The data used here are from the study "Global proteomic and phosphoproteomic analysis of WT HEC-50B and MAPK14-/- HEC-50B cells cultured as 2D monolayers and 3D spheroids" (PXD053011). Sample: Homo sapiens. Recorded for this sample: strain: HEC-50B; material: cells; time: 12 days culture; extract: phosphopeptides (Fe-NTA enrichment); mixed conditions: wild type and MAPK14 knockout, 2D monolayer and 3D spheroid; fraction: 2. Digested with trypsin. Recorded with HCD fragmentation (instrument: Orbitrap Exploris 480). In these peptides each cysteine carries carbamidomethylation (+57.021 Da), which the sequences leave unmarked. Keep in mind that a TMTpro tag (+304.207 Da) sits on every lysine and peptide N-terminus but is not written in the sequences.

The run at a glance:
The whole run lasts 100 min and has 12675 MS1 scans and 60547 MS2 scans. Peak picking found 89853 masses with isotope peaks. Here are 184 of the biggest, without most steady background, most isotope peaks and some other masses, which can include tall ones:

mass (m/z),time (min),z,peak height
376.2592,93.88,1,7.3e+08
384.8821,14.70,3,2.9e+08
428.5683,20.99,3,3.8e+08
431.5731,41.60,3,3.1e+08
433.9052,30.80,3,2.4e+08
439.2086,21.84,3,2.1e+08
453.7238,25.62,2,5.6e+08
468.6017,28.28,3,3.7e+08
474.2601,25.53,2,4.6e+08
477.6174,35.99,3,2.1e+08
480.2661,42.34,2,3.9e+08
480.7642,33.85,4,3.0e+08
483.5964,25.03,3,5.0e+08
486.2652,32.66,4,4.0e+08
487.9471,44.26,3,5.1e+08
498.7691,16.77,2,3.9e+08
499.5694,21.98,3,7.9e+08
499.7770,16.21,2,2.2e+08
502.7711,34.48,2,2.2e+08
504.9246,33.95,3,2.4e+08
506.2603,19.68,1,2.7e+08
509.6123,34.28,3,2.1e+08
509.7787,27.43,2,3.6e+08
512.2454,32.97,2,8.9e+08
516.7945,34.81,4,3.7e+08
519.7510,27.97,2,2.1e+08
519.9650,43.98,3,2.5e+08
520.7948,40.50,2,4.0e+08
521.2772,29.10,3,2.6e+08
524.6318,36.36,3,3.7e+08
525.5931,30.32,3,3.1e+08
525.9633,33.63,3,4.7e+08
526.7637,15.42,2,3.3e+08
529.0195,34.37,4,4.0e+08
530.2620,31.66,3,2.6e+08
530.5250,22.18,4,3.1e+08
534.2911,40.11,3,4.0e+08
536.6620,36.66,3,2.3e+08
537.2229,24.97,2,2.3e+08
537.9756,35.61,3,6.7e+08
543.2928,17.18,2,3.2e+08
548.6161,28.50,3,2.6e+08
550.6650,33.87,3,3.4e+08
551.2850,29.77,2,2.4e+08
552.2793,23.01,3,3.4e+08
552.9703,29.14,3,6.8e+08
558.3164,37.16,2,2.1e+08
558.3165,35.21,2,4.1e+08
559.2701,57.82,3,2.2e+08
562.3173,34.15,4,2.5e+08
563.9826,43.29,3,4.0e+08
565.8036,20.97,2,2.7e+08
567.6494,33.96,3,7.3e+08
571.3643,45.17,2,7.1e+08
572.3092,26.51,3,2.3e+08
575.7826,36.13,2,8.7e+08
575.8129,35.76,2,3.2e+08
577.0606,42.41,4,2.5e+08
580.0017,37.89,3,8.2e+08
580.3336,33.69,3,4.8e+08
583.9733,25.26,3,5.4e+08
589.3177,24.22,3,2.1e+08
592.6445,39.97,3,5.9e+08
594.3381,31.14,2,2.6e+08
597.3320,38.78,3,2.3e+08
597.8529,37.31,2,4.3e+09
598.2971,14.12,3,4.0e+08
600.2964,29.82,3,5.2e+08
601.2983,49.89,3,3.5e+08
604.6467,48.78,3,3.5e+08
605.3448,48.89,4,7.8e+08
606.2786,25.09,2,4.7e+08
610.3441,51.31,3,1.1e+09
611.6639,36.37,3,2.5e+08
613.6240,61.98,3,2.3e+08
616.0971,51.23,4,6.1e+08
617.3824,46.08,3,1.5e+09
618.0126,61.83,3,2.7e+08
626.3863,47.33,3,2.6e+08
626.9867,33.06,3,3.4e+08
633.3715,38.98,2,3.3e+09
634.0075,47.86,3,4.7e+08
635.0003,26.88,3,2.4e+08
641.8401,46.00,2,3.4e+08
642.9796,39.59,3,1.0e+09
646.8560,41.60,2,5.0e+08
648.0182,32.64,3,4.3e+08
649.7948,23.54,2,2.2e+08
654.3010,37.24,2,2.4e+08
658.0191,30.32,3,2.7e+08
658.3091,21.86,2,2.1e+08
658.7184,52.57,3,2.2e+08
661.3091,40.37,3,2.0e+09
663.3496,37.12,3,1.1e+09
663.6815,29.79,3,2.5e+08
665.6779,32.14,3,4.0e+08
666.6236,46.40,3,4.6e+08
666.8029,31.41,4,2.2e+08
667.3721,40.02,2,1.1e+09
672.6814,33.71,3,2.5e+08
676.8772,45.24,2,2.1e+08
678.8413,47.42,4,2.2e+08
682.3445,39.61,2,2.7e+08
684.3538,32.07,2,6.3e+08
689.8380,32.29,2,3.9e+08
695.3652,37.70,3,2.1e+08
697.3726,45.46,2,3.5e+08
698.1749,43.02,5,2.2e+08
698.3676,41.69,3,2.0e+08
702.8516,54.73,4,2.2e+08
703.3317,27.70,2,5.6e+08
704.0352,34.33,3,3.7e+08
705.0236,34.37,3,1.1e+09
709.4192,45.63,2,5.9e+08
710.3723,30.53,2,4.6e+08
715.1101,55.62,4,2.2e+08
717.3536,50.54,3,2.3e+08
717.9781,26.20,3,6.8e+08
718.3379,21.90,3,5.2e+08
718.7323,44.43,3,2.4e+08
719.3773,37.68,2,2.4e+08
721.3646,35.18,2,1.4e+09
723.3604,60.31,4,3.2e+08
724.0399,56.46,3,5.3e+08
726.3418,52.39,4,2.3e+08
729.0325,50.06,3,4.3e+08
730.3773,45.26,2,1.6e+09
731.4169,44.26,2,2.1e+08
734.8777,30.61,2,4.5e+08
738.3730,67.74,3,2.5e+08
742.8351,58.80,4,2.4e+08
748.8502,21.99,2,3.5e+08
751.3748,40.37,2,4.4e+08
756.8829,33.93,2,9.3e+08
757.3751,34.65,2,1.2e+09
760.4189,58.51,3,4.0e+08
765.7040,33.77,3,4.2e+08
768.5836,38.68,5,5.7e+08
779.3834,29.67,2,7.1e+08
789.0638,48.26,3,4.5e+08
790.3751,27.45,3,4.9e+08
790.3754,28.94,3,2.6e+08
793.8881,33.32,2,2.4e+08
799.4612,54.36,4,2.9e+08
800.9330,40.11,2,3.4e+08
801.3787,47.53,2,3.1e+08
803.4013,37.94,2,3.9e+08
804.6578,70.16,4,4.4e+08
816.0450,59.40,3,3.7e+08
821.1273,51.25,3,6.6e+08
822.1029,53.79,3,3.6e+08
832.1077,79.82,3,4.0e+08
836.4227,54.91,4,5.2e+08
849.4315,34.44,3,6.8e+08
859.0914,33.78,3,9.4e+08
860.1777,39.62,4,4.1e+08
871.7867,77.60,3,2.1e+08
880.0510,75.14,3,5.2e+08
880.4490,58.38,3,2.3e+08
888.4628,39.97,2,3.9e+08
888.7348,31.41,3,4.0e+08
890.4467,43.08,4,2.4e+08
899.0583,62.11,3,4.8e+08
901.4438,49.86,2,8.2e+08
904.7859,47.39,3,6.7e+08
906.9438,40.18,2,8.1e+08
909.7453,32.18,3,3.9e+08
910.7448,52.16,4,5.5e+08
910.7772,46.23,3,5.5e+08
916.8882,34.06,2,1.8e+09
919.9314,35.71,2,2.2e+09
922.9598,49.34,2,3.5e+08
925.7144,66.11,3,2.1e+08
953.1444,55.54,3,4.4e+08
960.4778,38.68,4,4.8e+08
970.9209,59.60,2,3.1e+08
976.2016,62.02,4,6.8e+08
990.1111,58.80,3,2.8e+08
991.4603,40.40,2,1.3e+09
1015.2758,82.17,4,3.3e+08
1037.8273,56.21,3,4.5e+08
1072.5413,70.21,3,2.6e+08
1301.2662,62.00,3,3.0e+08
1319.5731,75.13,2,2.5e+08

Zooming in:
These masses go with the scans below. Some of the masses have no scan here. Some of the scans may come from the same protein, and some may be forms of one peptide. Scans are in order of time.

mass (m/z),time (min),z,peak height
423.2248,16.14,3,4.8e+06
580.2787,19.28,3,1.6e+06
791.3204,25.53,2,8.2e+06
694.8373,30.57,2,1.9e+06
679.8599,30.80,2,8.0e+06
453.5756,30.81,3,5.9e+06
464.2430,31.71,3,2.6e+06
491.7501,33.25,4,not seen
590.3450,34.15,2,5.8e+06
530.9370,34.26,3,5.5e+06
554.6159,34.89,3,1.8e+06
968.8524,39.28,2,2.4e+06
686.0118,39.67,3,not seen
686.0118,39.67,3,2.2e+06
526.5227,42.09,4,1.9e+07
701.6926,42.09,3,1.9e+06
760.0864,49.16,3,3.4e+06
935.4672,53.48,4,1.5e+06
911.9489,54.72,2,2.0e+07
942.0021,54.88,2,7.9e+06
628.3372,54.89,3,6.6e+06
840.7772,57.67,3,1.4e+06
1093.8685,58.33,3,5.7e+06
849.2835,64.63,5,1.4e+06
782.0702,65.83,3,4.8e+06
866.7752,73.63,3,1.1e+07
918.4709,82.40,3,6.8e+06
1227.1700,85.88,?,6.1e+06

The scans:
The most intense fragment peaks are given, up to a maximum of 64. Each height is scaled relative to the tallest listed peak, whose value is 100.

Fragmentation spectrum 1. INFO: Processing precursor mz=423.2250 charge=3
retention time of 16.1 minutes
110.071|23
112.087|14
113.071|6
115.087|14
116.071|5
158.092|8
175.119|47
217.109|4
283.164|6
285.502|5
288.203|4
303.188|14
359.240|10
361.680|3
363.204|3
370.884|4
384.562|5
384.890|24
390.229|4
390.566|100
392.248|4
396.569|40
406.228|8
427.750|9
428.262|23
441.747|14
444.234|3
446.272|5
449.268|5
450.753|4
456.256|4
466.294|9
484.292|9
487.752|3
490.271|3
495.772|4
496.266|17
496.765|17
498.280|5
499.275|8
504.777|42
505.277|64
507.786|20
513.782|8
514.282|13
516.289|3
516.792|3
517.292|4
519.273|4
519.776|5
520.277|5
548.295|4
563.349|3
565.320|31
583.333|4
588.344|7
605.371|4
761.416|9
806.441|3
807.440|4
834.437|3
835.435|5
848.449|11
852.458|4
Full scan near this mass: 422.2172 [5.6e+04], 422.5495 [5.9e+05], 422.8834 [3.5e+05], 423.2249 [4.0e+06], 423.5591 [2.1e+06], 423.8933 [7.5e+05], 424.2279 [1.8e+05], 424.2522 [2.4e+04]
Peak annotations: 175.119 y1; 288.203 y2; 359.240 y3; 392.248 b1; 449.268 b2; 605.371 b3; 303.188 b3(2+); 158.092 y1-NH3; 428.262 y4-H3PO4; 565.320 y5-H3PO4; 283.164 y5-H3PO4(2+); 588.344 b3-NH3; 363.204 b4-NH3(2+); 406.228 b5-H3PO4(2+); 441.747 b6-H3PO4(2+); 390.566 p-H3PO4(3+); 110.071 immonium H; 112.087 immonium R-NH3
Best match: SGRHS[Phospho]ALR
Match confidence: 0.99
Source protein: Formin-like protein 2 (FMNL2, Q96PY5)

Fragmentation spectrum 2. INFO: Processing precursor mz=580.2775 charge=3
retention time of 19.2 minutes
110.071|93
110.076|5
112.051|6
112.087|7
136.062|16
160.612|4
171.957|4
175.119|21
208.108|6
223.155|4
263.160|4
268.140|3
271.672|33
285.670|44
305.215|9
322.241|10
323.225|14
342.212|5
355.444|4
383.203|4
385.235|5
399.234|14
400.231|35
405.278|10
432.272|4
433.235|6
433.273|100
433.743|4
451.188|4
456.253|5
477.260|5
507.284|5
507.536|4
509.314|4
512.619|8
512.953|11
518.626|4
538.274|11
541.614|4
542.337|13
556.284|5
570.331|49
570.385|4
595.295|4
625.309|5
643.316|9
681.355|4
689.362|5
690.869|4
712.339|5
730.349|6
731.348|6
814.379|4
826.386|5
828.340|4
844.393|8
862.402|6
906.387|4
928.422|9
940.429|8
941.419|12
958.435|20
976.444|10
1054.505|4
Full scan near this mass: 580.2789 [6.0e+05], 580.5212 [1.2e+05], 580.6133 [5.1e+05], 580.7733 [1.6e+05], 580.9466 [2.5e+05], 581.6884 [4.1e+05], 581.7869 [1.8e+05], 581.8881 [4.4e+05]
Peak annotations: 175.119 y1; 400.231 y3; 433.273 b1; 570.331 b2; 285.670 b2(2+); 342.212 b3(2+); 399.234 b4(2+); 456.253 b5(2+); 383.203 y3-NH3; 556.284 y5-H3PO4; 643.316 y6-H3PO4; 730.349 y7-H3PO4; 844.393 y8-H3PO4; 958.435 y9-H3PO4; 405.278 a1; 542.337 a2; 110.071 immonium H; 112.087 immonium R-NH3; 305.215 cleaved tag
Best match: QHLNNSSSS[Phospho]PQR
Match confidence: 0.75
Close rivals: QHLNNSSS[Phospho]SPQR (0.15)
Too few site-determining ions to place the modification firmly.
Source protein: Pericentriolar material 1 protein (PCM1, Q15154)

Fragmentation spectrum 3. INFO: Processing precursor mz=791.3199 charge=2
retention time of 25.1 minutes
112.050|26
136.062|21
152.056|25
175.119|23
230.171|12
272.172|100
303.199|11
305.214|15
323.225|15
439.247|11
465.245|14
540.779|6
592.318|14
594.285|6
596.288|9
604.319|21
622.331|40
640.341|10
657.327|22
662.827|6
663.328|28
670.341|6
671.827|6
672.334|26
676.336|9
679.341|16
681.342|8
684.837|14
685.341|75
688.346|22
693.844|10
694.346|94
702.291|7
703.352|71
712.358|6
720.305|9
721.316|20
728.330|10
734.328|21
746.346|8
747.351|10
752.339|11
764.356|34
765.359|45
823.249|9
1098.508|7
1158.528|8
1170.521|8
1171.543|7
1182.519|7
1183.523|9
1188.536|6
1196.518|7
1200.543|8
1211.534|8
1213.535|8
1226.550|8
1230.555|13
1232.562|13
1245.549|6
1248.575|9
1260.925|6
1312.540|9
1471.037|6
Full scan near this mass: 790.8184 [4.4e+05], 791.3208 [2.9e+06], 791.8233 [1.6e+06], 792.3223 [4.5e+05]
Peak annotations: 175.119 y1; 272.172 y2; 720.305 y6; 465.245 b1; 594.285 b2; 622.331 y6-H3PO4; 702.291 y6-H2O; 764.356 b4-H3PO4; 305.214 cleaved tag
Best match: CETS[Phospho]PPSS[Phospho]PR
Match confidence: 0.85
Close rivals: CETS[Phospho]PPS[Phospho]SPR (0.10)
Too few site-determining ions to place the modification firmly.
Source protein: Liprin-alpha-1 (PPFIA1, Q13136) (or a close relative)

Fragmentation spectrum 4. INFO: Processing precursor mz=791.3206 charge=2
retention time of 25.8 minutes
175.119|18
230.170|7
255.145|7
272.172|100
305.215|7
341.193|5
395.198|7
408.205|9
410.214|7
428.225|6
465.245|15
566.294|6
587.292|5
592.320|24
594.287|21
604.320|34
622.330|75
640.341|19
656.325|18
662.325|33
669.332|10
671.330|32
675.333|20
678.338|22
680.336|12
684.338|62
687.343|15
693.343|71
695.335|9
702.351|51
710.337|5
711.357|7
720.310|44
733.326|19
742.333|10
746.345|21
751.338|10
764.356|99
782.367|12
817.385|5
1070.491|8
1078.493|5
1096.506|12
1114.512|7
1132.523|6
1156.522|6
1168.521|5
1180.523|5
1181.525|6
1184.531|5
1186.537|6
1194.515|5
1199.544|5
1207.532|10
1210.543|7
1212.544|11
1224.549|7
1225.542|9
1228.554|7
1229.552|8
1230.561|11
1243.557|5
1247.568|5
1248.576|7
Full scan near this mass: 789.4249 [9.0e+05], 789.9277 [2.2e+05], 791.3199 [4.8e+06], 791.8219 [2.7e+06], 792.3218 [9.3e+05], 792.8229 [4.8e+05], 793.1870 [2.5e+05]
Same precursor as scan 3. Recurring here: scan 3's b1, b2, y1, y2 and y6.
Peak annotations: 175.119 y1; 272.172 y2; 720.310 y6; 465.245 b1; 594.287 b2; 695.335 b3; 255.145 y2-NH3; 341.193 y3-H3PO4; 428.225 y4-H3PO4; 622.330 y6-H3PO4; 764.356 b4-H3PO4; 566.294 a2; 742.333 p-H3PO4(2+); 305.215 cleaved tag
Best match: CETS[Phospho]PPSS[Phospho]PR
Match confidence: 0.95
Source protein: Liprin-alpha-1 (PPFIA1, Q13136) (or a close relative)

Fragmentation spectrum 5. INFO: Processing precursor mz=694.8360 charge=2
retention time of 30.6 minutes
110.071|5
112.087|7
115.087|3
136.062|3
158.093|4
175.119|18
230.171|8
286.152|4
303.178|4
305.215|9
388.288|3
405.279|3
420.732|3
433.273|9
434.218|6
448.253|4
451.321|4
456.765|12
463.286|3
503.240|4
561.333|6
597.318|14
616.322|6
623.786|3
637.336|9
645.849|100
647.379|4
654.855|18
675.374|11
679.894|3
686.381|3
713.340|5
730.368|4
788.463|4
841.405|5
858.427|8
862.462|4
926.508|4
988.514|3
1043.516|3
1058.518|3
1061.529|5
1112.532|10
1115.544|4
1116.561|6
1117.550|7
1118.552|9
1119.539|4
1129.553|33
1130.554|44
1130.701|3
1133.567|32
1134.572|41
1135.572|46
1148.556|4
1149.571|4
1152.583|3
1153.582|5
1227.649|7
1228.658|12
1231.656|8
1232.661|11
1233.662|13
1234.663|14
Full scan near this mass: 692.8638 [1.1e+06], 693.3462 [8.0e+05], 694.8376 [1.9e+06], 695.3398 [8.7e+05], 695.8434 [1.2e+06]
Peak annotations: 175.119 y1; 303.178 y2; 434.218 y3; 433.273 b1; 561.333 b2; 675.374 b3; 788.463 b4; 158.093 y1-NH3; 286.152 y2-NH3; 503.240 y4-H3PO4; 616.322 y5-H3PO4; 730.368 y6-H3PO4; 858.427 y7-H3PO4; 988.514 b6-H3PO4; 405.279 a1; 647.379 a3; 645.849 p-H3PO4(2+); 112.087 immonium R-NH3; 305.215 cleaved tag
Best match: QQNIS[Phospho]MQR
Match confidence: 0.99
Source protein: Pericentriolar material 1 protein (PCM1, Q15154)

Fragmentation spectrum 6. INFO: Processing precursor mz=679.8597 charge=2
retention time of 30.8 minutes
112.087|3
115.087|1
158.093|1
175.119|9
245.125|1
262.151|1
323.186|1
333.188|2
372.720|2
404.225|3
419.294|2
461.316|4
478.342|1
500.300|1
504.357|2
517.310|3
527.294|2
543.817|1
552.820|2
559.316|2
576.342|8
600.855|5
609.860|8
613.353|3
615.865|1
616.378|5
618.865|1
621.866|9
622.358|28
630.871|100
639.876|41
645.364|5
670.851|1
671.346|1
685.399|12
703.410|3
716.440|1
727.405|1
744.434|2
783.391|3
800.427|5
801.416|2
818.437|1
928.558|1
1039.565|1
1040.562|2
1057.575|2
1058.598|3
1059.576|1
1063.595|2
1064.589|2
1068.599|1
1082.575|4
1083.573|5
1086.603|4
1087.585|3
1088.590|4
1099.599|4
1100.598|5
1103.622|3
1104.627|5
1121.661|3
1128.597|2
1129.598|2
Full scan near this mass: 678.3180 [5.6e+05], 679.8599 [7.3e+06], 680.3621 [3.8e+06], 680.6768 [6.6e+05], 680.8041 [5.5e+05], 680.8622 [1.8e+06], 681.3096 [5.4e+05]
Peak annotations: 175.119 y1; 262.151 y2; 333.188 y3; 404.225 y4; 517.310 y5; 616.378 y6; 461.316 b1; 576.342 b2; 158.093 y1-NH3; 245.125 y2-NH3; 685.399 y7-H3PO4; 800.427 y8-H3PO4; 559.316 b2-NH3; 645.364 b3-H3PO4; 744.434 b4-H3PO4; 372.720 b4-H3PO4(2+); 928.558 b6-H3PO4; 500.300 b7-H3PO4(2+); 543.817 b8-H3PO4(2+); 630.871 p-H3PO4(2+); 670.851 p-H2O(2+); 671.346 p-NH3(2+); 112.087 immonium R-NH3
Best match: RDS[Phospho]VLAASR
Match confidence: 0.99
Source protein: Inositol 1,4,5-trisphosphate-gated calcium channel ITPR1 (ITPR1, Q14643)

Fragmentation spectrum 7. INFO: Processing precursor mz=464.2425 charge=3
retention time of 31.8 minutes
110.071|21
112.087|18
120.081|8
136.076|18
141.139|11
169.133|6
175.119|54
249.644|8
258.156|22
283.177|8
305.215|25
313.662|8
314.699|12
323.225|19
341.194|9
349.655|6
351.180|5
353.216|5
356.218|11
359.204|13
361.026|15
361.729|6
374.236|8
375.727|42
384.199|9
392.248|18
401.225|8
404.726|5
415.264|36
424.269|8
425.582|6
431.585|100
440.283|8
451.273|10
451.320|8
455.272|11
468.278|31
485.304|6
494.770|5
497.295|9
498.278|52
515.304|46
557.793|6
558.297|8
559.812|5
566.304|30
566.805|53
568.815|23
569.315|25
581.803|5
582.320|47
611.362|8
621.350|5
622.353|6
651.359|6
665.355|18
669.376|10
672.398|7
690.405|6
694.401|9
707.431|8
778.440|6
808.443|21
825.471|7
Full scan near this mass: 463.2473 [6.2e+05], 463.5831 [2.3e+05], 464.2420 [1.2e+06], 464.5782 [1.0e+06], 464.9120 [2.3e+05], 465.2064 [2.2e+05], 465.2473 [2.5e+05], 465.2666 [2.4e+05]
Peak annotations: 175.119 y1; 515.304 y4; 258.156 y4(2+); 314.699 y5(2+); 468.278 b1; 582.320 b2; 401.225 y3-NH3; 497.295 y4-H2O; 498.278 y4-NH3; 249.644 y4-NH3(2+); 611.362 y5-NH3; 356.218 y6-H3PO4(2+); 825.471 y7-H3PO4; 665.355 b3-H3PO4; 778.440 b4-H3PO4; 440.283 a1; 431.585 p-H3PO4(3+); 341.194 int PSR; 112.087 immonium R-NH3; 136.076 immonium Y; 305.215 cleaved tag
Best match: YNT[Phospho]LPSRR
Match confidence: 0.99
Source protein: Formin-like protein 2 (FMNL2, Q96PY5)

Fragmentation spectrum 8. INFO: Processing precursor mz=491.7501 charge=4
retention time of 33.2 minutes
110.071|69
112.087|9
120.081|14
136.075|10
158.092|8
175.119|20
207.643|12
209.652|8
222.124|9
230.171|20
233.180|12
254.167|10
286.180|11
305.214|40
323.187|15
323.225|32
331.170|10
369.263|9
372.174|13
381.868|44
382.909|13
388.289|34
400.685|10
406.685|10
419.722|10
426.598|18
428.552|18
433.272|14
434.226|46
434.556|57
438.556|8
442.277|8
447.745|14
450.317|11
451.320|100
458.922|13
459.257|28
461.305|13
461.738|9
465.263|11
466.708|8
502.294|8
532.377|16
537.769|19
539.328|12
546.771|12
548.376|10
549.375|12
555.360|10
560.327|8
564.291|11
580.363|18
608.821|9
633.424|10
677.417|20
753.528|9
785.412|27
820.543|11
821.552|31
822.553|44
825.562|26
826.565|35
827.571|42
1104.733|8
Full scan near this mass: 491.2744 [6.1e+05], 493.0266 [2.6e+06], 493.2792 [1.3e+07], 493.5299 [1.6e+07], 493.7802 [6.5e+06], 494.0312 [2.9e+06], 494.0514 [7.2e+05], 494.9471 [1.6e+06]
Peak annotations: 451.320 y1; 580.363 y2; 677.417 y3; 442.277 b1; 555.360 b2; 785.412 b4; 461.738 b5(2+); 546.771 b7-H3PO4(2+); 110.071 immonium H; 305.214 cleaved tag
Best match: HLDDHST[Phospho]PPEK
Match confidence: 0.60
Close rivals: HLDDHS[Phospho]TPPEK (0.35)
Too few site-determining ions to place the modification firmly.
Source protein: Zinc finger protein 292 (ZNF292, O60281)

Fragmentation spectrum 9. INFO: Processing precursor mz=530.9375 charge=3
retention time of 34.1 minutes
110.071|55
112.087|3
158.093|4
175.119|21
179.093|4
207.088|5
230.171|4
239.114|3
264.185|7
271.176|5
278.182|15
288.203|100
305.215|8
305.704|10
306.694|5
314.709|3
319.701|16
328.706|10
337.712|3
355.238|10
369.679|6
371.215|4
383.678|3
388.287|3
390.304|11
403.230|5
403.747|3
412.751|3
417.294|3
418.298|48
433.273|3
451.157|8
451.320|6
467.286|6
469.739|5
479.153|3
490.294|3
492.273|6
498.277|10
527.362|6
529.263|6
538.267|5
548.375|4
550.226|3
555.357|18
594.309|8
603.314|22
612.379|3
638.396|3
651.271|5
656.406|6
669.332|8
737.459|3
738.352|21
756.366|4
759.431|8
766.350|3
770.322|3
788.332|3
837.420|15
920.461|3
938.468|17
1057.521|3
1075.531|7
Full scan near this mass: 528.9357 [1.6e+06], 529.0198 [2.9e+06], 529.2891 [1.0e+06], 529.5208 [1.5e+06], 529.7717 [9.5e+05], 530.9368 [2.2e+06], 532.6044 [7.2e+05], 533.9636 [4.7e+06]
Peak annotations: 175.119 y1; 288.203 y2; 403.230 y3; 669.332 y5; 418.298 b1; 555.357 b2; 278.182 b2(2+); 656.406 b3; 328.706 b3(2+); 158.093 y1-NH3; 271.176 y2-NH3; 738.352 y6-H3PO4; 369.679 y6-H3PO4(2+); 837.420 y7-H3PO4; 938.468 y8-H3PO4; 469.739 y8-H3PO4(2+); 1075.531 y9-H3PO4; 538.267 y9-H3PO4(2+); 638.396 b3-H2O; 319.701 b3-H2O(2+); 737.459 b4-H2O; 412.751 b5-H3PO4(2+); 603.314 b8-H3PO4(2+); 390.304 a1; 527.362 a2; 498.277 p-H3PO4(3+); 239.114 int HT; 110.071 immonium H; 112.087 immonium R-NH3; 305.215 cleaved tag
Best match: LHTVS[Phospho]HEDIR
Match confidence: 0.99
Source protein: Liprin-alpha-1 (PPFIA1, Q13136)

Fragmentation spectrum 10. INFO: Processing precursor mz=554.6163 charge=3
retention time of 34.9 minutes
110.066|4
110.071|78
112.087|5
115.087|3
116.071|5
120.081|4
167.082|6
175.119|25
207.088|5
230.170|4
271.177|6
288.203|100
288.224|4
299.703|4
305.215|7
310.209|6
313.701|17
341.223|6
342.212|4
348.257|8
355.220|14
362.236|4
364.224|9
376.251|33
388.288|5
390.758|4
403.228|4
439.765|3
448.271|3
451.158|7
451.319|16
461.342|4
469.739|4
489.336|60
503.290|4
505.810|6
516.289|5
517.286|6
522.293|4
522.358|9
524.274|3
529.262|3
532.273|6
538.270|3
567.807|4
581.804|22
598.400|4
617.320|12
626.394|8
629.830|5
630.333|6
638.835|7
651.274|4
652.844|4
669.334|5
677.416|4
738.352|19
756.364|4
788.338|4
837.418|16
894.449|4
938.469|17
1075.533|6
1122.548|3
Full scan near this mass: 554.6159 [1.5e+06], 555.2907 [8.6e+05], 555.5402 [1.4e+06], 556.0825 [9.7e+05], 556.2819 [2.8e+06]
Compared with scan 9, the neutral mass is about 71.04 Da heavier. Shared peaks include scan 9's y1, y2, y3 and y5. Moved by the same mass, divided by the ion's charge: that scan's b1 to 489.336 (b2 here), b2 to 626.394 (b3 here), b2(2+) to 313.701 (b3(2+) here), b3(2+) to 364.224 (b4(2+) here).
Peak annotations: 175.119 y1; 288.203 y2; 403.228 y3; 532.273 y4; 669.334 y5; 376.251 b1; 489.336 b2; 626.394 b3; 313.701 b3(2+); 364.224 b4(2+); 271.177 y2-NH3; 738.352 y6-H3PO4; 837.418 y7-H3PO4; 938.469 y8-H3PO4; 469.739 y8-H3PO4(2+); 1075.533 y9-H3PO4; 538.270 y9-H3PO4(2+); 355.220 b4-H2O(2+); 448.271 b6-H3PO4(2+); 638.835 b9-H3PO4(2+); 348.257 a1; 461.342 a2; 598.400 a3; 110.071 immonium H; 112.087 immonium R-NH3; 305.215 cleaved tag
Best match: ALHTVS[Phospho]HEDIR
Match confidence: 0.95
Source protein: Liprin-alpha-1 (PPFIA1, Q13136)

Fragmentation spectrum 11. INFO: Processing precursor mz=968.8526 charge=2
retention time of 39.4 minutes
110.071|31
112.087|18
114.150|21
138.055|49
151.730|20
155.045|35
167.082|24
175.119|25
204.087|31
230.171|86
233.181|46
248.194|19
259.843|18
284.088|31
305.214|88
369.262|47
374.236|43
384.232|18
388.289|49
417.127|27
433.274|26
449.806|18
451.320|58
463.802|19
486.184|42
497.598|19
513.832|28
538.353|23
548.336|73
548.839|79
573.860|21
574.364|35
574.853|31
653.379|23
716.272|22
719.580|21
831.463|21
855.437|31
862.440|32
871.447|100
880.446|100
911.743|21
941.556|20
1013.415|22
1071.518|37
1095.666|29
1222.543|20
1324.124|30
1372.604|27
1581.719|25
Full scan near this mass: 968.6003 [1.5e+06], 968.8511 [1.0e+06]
Peak annotations: nothing assigned
Best match: not identified

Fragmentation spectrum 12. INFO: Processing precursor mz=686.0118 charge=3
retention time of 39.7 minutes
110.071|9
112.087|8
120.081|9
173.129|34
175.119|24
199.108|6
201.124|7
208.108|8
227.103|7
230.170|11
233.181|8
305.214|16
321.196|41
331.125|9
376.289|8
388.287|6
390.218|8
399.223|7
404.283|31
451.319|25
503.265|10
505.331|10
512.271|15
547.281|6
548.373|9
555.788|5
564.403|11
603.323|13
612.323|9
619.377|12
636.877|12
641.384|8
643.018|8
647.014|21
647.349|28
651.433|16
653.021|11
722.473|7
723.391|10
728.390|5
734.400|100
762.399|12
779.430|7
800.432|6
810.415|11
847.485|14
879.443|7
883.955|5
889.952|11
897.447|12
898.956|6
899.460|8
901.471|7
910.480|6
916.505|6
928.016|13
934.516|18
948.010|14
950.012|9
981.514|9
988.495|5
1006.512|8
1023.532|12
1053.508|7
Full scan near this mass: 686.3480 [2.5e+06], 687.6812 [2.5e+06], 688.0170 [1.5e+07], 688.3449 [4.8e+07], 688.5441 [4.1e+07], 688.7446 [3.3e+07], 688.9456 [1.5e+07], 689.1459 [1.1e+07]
Peak annotations: 175.119 y1; 641.384 y6; 321.196 y6(2+); 404.283 b1; 505.331 b2; 619.377 b3; 734.400 b4; 847.485 b5; 934.516 b6; 399.223 y8-H3PO4(2+); 1023.532 y10-H3PO4; 512.271 y10-H3PO4(2+); 555.788 y11-H3PO4(2+); 612.323 y12-H3PO4(2+); 916.505 b6-H2O; 376.289 a1; 653.021 p-H3PO4(3+); 173.129 int IS-CO; 199.108 int PE-CO; 201.124 int IS; 227.103 int PE; 331.125 int TND; 112.087 immonium R-NH3; 305.214 cleaved tag
Best match: VTNDISPESS[Phospho]PGVGRR selected as M+1
Match confidence: 0.90
Close rivals: VTNDISPES[Phospho]SPGVGRR selected as M+1 (0.05)
Too few site-determining ions to place the modification firmly.
Source protein: Pericentriolar material 1 protein (PCM1, Q15154)

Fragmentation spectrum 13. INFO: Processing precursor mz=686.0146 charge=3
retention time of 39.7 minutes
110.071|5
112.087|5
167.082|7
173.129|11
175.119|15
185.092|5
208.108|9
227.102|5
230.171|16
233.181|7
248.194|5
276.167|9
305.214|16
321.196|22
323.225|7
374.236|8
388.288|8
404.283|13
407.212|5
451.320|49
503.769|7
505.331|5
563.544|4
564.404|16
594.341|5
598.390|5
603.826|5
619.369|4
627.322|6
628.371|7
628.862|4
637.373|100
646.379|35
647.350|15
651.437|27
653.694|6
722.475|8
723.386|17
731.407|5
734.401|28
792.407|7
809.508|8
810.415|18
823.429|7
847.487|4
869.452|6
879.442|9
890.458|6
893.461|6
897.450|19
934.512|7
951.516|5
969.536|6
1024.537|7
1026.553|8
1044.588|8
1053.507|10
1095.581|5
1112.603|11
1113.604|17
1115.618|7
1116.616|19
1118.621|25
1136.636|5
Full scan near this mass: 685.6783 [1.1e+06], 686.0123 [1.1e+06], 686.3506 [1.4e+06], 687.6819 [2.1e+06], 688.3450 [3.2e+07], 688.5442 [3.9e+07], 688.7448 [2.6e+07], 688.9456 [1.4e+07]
Peak annotations: 175.119 y1; 321.196 y6(2+); 404.283 b1; 505.331 b2; 619.369 b3; 734.401 b4; 847.487 b5; 934.512 b6; 112.087 immonium R-NH3; 305.214 cleaved tag
Best match: VTNDISPESS[Phospho]PGVGRR selected as M+1
Match confidence: 0.65
Close rivals: VTNDISPES[Phospho]SPGVGRR selected as M+1 (0.15); another sequence or form (0.20)
Too few site-determining ions to place the modification firmly.
Source protein: Pericentriolar material 1 protein (PCM1, Q15154), if the peptide is right

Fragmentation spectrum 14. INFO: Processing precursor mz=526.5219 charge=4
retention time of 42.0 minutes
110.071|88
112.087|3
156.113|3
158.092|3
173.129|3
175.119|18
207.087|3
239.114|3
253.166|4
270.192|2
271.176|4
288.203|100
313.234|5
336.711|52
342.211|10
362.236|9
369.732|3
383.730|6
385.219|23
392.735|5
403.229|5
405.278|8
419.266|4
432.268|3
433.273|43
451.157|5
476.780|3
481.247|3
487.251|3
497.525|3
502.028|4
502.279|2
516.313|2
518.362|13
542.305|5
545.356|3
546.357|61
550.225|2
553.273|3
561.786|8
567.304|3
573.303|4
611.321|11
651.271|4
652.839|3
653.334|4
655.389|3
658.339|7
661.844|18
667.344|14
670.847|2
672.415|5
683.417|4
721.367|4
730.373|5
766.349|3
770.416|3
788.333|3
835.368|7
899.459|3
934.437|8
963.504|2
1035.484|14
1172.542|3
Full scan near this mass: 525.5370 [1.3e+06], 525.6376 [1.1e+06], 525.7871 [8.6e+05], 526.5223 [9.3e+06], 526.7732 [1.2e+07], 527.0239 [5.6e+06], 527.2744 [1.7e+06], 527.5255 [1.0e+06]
Compared with scan 10, the neutral mass is about 441.23 Da heavier. Recurring here: scan 10's y1, y2 and y3.
Peak annotations: 175.119 y1; 288.203 y2; 403.229 y3; 672.415 y5; 336.711 y5(2+); 362.236 b1; 433.273 b2; 546.357 b3; 683.417 b4; 342.211 b4(2+); 392.735 b5(2+); 158.092 y1-NH3; 270.192 y2-H2O; 271.176 y2-NH3; 385.219 y3-H2O; 542.305 y4-NH3; 655.389 y5-NH3; 770.416 y6-NH3; 899.459 y7-NH3; 561.786 y9-H3PO4(2+); 611.321 y10-H3PO4(2+); 661.844 y11-H3PO4(2+); 730.373 y12-H3PO4(2+); 383.730 b5-H2O(2+); 476.780 b7-H3PO4(2+); 667.344 b10-H3PO4(2+); 405.278 a2; 518.362 a3; 502.028 p-H3PO4(4+); 239.114 int HT; 110.071 immonium H; 112.087 immonium R-NH3; 502.279 p-H3PO4(4+) 13C
Best match: GALHTVS[Phospho]HEDIRDIR
Match confidence: 0.98
Source protein: Liprin-alpha-1 (PPFIA1, Q13136)

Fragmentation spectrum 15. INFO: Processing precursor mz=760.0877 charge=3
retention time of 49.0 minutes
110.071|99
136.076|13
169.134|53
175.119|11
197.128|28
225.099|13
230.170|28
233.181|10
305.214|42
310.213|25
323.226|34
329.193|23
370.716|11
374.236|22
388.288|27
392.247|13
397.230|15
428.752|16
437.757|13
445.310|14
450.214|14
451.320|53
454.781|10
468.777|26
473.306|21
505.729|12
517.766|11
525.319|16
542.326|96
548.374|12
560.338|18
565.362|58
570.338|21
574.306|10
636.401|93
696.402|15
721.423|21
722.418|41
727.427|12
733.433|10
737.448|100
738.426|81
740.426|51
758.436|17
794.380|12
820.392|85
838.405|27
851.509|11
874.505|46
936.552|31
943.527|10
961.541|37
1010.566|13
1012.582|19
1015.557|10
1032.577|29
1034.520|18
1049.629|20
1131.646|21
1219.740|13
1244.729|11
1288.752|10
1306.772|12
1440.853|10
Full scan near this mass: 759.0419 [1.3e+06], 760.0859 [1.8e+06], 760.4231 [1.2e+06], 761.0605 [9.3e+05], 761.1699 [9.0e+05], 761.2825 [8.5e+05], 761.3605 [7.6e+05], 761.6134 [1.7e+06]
Peak annotations: 451.320 y1; 565.362 y2; 636.401 y3; 737.448 y4; 874.505 y5; 437.757 y5(2+); 961.541 y6; 1032.577 y7; 1131.646 y8; 1244.729 y9; 1440.853 y11; 473.306 b2; 838.405 b5; 1034.520 b7; 428.752 y5-H2O(2+); 943.527 y6-H2O; 1015.557 y7-NH3; 542.326 b3-H3PO4; 740.426 b5-H3PO4; 820.392 b5-H2O; 936.552 b7-H3PO4; 1049.629 b8-H3PO4; 1219.740 b10-H3PO4; 1306.772 b11-H3PO4; 722.418 b12-H3PO4(2+); 445.310 a2; 727.427 p-H3PO4(3+); 169.134 int PV-CO; 197.128 int PV; 225.099 int SH; 310.213 int PVI; 110.071 immonium H; 305.214 cleaved tag
Best match: PAS[Phospho]PTPVIVASHTANK
Match confidence: 0.90
Close rivals: PASPT[Phospho]PVIVASHTANK (0.10)
Too few site-determining ions to place the modification firmly.
Source protein: Coatomer subunit beta' (COPB2, P35606)

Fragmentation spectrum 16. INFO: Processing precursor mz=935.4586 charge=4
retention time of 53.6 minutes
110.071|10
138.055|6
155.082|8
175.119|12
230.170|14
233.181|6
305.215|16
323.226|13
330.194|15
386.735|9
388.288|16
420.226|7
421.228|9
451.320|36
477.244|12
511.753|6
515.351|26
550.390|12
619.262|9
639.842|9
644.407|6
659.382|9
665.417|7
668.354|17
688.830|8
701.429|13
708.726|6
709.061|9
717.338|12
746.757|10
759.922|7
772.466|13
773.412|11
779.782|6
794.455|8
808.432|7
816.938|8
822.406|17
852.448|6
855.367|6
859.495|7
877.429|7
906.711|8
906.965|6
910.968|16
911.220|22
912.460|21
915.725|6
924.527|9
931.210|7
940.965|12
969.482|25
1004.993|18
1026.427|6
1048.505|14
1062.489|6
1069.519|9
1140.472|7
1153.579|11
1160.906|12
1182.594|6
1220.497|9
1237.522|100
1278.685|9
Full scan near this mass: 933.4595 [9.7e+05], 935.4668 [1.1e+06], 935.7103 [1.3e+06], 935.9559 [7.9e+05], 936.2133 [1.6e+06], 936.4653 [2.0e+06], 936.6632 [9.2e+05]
Peak annotations: 175.119 y1; 855.367 y9; 1026.427 y12; 1140.472 y14; 1237.522 y15; 619.262 y15(2+); 912.460 y18(2+); 940.965 y19(2+); 969.482 y20(2+); 1004.993 y21(2+); 1048.505 y22(2+); 1153.579 y24(2+); 688.830 b9(2+); 717.338 b10(2+); 822.406 b12(2+); 1220.497 y15-NH3; 659.382 b3-H3PO4; 330.194 b3-H3PO4(2+); 772.466 b4-H3PO4; 386.735 b4-H3PO4(2+); 477.244 b5-H2O(2+); 1278.685 b9-H3PO4; 639.842 b9-H3PO4(2+); 668.354 b10-H3PO4(2+); 816.938 b13-H3PO4(2+); 852.448 b14-H3PO4(2+); 910.968 p-H3PO4(4+); 931.210 p-NH3(4+); 155.082 int GP; 644.407 int GPGK; 305.215 cleaved tag; 911.220 p-H3PO4(4+) 13C
Best match: RES[Phospho]LTSFGNGPLSAGGPGKPGGGGGGSGSSSMSR
Match confidence: 0.90
Source protein: Inositol 1,4,5-trisphosphate-gated calcium channel ITPR1 (ITPR1, Q14643)

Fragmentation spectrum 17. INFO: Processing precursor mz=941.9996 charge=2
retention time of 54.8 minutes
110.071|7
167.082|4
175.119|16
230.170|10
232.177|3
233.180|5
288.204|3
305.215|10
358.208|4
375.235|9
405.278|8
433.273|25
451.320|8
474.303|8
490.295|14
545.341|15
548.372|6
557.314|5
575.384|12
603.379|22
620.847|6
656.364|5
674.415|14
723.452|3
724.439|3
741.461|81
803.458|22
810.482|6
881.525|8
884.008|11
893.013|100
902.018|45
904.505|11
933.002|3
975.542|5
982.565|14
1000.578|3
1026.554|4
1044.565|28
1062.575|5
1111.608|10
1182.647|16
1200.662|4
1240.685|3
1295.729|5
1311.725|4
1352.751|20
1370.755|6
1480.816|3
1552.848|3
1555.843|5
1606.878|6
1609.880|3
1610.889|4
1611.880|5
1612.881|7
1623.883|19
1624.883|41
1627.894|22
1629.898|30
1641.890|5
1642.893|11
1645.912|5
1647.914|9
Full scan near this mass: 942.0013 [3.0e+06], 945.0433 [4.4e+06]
Peak annotations: 175.119 y1; 288.204 y2; 375.235 y3; 474.303 y4; 545.341 y5; 741.461 y7; 433.273 b1; 490.295 b2; 603.379 b3; 674.415 b4; 803.458 b5; 904.505 b6; 975.542 b7; 358.208 y3-NH3; 723.452 y7-H2O; 724.439 y7-NH3; 810.482 y8-H3PO4; 881.525 y9-H3PO4; 982.565 y10-H3PO4; 1111.608 y11-H3PO4; 1182.647 y12-H3PO4; 1295.729 y13-H3PO4; 1352.751 y14-H3PO4; 1044.565 b8-H3PO4; 1240.685 b10-H3PO4; 1311.725 b11-H3PO4; 405.278 a1; 575.384 a3; 893.013 p-H3PO4(2+); 933.002 p-H2O(2+); 305.215 cleaved tag
Best match: QGLAETAS[Phospho]PVAVSLR
Match confidence: 0.99
Source protein: Pericentriolar material 1 protein (PCM1, Q15154)

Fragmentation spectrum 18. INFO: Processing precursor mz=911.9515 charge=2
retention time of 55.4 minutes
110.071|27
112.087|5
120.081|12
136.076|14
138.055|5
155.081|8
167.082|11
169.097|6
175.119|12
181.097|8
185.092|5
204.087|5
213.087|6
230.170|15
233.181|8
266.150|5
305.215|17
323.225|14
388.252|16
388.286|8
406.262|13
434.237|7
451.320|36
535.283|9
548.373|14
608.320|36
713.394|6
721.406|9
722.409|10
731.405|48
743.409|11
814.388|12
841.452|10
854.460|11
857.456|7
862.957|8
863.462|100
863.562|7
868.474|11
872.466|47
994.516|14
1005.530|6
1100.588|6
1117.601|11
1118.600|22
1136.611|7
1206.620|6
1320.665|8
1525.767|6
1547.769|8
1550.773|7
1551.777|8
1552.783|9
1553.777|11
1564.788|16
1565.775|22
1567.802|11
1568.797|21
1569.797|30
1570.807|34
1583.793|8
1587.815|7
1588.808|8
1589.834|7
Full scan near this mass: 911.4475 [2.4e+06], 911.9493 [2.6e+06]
Peak annotations: 175.119 y1; 434.237 y4; 535.283 y5; 731.405 y7; 406.262 b1; 608.320 b3; 721.406 b4; 868.474 b5; 713.394 y7-H2O; 857.456 y9-H3PO4; 1117.601 y11-H3PO4; 994.516 b7-H3PO4; 862.957 p-H3PO4(2+); 112.087 immonium R-NH3; 120.081 immonium F; 305.215 cleaved tag
Best match: TSDIFGS[Phospho]PVTATSR
Match confidence: 0.99
Source protein: Jupiter microtubule associated homolog 2 (JPT2, Q9H910)

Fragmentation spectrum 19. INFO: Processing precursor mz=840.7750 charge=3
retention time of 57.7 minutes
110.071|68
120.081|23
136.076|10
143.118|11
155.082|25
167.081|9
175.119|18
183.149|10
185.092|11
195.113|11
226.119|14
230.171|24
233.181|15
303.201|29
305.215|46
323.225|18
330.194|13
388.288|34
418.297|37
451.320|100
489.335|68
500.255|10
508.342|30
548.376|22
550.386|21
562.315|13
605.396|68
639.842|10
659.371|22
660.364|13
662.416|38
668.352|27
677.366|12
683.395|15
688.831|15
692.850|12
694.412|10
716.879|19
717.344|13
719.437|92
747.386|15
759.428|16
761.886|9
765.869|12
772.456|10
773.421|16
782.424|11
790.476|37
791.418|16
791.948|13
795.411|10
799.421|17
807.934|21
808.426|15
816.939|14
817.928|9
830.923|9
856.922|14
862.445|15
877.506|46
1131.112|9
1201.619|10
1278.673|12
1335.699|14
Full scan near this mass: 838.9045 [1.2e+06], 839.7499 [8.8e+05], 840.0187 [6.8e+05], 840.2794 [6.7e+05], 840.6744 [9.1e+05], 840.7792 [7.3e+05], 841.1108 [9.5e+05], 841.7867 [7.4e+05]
Against scan 16, this peptide measures about 1218.50 Da lighter. Recurring here: that scan's b9(2+) and b10(2+). Shifted by that mass, divided by the ion's charge: that scan's y18(2+) to 303.201 (y3(2+) here).
Peak annotations: 451.320 y1; 508.342 y2; 605.396 y3; 303.201 y3(2+); 662.416 y4; 719.437 y5; 790.476 y6; 877.506 y7; 688.831 b9(2+); 717.344 b10(2+); 765.869 b11(2+); 330.194 b3-H3PO4(2+); 1278.673 b9-H3PO4; 639.842 b9-H3PO4(2+); 1335.699 b10-H3PO4; 668.352 b10-H3PO4(2+); 716.879 b11-H3PO4(2+); 773.421 b12-H3PO4(2+); 816.939 b13-H3PO4(2+); 856.922 b13-H2O(2+); 155.082 int GP; 120.081 immonium F; 305.215 cleaved tag
Best match: RES[Phospho]LTSFGNGPLSAGGPGK
Match confidence: 0.90
Close rivals: RESLTS[Phospho]FGNGPLSAGGPGK (0.05)
Too few site-determining ions to place the modification firmly.
Source protein: Inositol 1,4,5-trisphosphate-gated calcium channel ITPR1 (ITPR1, Q14643)

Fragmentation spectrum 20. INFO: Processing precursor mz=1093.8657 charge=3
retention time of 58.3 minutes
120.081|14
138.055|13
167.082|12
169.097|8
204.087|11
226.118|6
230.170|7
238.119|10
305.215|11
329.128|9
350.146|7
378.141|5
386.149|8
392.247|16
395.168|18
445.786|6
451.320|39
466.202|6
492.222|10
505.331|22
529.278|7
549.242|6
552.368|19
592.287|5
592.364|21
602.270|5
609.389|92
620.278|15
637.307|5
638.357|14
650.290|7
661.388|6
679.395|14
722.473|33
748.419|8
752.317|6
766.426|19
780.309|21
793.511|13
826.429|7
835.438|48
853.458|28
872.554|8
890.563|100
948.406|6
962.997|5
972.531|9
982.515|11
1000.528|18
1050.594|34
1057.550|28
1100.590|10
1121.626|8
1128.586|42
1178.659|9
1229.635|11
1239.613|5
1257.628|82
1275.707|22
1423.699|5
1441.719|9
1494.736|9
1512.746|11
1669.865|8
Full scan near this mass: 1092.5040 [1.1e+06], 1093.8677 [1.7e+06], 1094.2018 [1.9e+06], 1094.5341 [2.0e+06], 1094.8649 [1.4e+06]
Peak annotations: nothing assigned
Best match: none found

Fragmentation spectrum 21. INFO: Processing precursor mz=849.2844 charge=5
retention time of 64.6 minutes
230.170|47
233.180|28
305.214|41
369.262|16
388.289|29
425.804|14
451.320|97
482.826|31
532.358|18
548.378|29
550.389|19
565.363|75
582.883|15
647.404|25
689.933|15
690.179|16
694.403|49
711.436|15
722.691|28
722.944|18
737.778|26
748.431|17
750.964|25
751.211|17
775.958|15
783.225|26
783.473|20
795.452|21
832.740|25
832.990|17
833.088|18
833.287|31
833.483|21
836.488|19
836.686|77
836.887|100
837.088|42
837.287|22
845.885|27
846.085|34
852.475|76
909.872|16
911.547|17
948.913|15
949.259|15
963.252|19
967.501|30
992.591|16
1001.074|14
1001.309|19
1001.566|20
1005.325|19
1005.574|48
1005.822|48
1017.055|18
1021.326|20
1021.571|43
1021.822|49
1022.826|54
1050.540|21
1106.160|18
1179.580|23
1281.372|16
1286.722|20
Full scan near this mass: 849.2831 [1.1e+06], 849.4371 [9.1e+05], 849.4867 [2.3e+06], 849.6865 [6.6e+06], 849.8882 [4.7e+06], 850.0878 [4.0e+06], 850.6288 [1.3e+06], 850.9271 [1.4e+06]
Peak annotations: nothing assigned
Best match: no peptide assigned

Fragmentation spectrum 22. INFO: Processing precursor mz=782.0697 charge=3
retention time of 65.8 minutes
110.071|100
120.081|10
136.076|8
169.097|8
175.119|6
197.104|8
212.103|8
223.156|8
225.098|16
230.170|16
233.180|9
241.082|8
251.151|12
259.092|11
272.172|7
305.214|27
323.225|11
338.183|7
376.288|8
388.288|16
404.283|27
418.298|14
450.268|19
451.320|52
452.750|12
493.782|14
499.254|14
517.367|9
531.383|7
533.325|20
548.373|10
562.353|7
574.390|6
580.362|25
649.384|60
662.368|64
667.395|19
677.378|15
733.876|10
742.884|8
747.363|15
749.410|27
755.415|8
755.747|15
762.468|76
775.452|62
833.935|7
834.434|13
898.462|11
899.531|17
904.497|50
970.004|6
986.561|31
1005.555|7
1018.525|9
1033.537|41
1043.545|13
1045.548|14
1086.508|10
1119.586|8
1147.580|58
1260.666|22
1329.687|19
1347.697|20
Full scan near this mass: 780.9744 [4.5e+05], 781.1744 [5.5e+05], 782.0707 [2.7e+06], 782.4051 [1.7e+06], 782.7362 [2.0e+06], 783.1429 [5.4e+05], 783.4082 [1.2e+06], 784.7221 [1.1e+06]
Peak annotations: 451.320 y1; 580.362 y2; 747.363 y3; 499.254 y5(2+); 404.283 b1; 533.325 b2; 662.368 b3; 775.452 b4; 904.497 b5; 1033.537 b6; 1147.580 b7; 1260.666 b8; 1347.697 b9; 742.884 b10(2+); 562.353 y2-H2O; 649.384 y3-H3PO4; 762.468 y4-H3PO4; 899.531 y5-H3PO4; 450.268 y5-H3PO4(2+); 986.561 y6-H3PO4; 493.782 y6-H3PO4(2+); 1329.687 b9-H2O; 733.876 b10-H2O(2+); 833.935 b12-H3PO4(2+); 898.462 b13-H3PO4(2+); 376.288 a1; 1119.586 a7; 749.410 p-H3PO4(3+); 197.104 int SH-CO; 223.156 int HL-CO; 225.098 int SH; 241.082 int EE-H2O; 251.151 int HL; 259.092 int EE; 338.183 int ISH; 110.071 immonium H; 305.214 cleaved tag; 834.434 b12-H3PO4(2+) 13C
Best match: VEELEENISHLS[Phospho]EK
Match confidence: 0.99
Source protein: Formin-like protein 2 (FMNL2, Q96PY5)

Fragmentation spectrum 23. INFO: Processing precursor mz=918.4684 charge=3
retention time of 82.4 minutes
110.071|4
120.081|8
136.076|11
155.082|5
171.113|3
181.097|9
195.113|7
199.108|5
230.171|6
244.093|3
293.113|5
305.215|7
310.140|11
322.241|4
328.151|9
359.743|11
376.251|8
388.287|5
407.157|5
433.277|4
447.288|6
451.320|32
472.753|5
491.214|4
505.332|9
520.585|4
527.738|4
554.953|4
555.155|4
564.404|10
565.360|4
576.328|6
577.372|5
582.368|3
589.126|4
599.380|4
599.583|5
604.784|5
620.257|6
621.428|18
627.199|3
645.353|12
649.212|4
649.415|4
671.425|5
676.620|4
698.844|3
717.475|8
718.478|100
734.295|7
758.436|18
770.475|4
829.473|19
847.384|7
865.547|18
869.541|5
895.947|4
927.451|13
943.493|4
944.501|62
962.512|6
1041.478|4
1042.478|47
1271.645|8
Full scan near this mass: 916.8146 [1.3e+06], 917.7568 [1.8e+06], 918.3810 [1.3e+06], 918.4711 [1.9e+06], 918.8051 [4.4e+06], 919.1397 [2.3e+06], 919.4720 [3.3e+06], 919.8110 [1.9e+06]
Peak annotations: 451.320 y1; 564.404 y2; 621.428 y3; 718.478 y4; 359.743 y4(2+); 865.547 y5; 433.277 y5(2+); 376.251 b1; 447.288 b2; 576.328 b3; 927.451 b6; 1042.478 b7; 645.353 b4-H3PO4; 758.436 b5-H3PO4; 829.473 b6-H3PO4; 944.501 b7-H3PO4; 1271.645 b10-H3PO4; 155.082 int PG; 171.113 int GL; 181.097 int PT-H2O; 199.108 int PT; 244.093 int EN; 293.113 int EY; 310.140 int PTE-H2O; 328.151 int PTE; 407.157 int YEN; 491.214 int PTEY; 620.257 int PTEYE; 734.295 int PTEYEN; 120.081 immonium F; 136.076 immonium Y; 305.215 cleaved tag
Best match: AAES[Phospho]LADPTEYENLFPGLK
Match confidence: 0.99
Source protein: Coatomer subunit beta' (COPB2, P35606)

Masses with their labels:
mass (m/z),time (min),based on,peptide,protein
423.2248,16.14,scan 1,SGRHS[Phospho]ALR,FMNL2
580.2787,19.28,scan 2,QHLNNSSSS[Phospho]PQR (site uncertain),PCM1
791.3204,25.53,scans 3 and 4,CETS[Phospho]PPSS[Phospho]PR,PPFIA1 (or a close relative)
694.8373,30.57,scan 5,QQNIS[Phospho]MQR,PCM1
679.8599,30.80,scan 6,RDS[Phospho]VLAASR,ITPR1
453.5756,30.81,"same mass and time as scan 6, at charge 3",RDS[Phospho]VLAASR,ITPR1
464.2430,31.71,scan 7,YNT[Phospho]LPSRR,FMNL2
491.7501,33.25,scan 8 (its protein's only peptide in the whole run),HLDDHST[Phospho]PPEK (site uncertain),ZNF292 (rests on one peptide)
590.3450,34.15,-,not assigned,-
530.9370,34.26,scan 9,LHTVS[Phospho]HEDIR,PPFIA1
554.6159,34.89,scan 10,ALHTVS[Phospho]HEDIR,PPFIA1
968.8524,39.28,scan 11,not assigned,-
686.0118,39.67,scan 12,VTNDISPESS[Phospho]PGVGRR selected as M+1 (site uncertain),PCM1
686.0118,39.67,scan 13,VTNDISPESS[Phospho]PGVGRR selected as M+1 (uncertain),"PCM1, if the peptide is right"
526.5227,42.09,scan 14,GALHTVS[Phospho]HEDIRDIR,PPFIA1
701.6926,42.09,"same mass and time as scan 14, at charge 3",GALHTVS[Phospho]HEDIRDIR,PPFIA1
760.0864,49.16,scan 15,PAS[Phospho]PTPVIVASHTANK (site uncertain),COPB2
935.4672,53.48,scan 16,RES[Phospho]LTSFGNGPLSAGGPGKPGGGGGGSGSSSMSR,ITPR1
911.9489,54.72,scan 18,TSDIFGS[Phospho]PVTATSR,JPT2
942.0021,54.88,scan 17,QGLAETAS[Phospho]PVAVSLR,PCM1
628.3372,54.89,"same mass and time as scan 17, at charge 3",QGLAETAS[Phospho]PVAVSLR,PCM1
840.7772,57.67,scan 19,RES[Phospho]LTSFGNGPLSAGGPGK (site uncertain),ITPR1
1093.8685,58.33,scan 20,not assigned,-
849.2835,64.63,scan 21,not assigned,-
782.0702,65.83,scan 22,VEELEENISHLS[Phospho]EK,FMNL2
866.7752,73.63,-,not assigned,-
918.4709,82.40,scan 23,AAES[Phospho]LADPTEYENLFPGLK,COPB2
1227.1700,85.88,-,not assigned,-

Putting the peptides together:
- Scans 1, 7 and 22: 3 peptides of Formin-like protein 2 (FMNL2, Q96PY5). These scans cover residues 192-207 and 395-408 of its 1086 residues.
- Scans 2, 5, 12 and 17: 4 peptides of Pericentriolar material 1 protein (PCM1, Q15154). These scans cover residues 60-75, 423-434, 854-868 and 973-980 of its 2024 residues. Scan 13 may belong here too.
- Scans 3, 4, 9, 10 and 14: 4 peptides of Liprin-alpha-1 (PPFIA1, Q13136). These scans cover residues 738-747 and 757-771 of its 1202 residues. 1 of the peptides could also come from a close relative.
- Scans 6, 16 and 19: 3 peptides of Inositol 1,4,5-trisphosphate-gated calcium channel ITPR1 (ITPR1, Q14643). These scans cover residues 1596-1604 and 1762-1795 of its 2758 residues.
- Scans 15 and 23: 2 peptides of Coatomer subunit beta' (COPB2, P35606). These scans cover residues 784-802 and 857-872 of its 906 residues.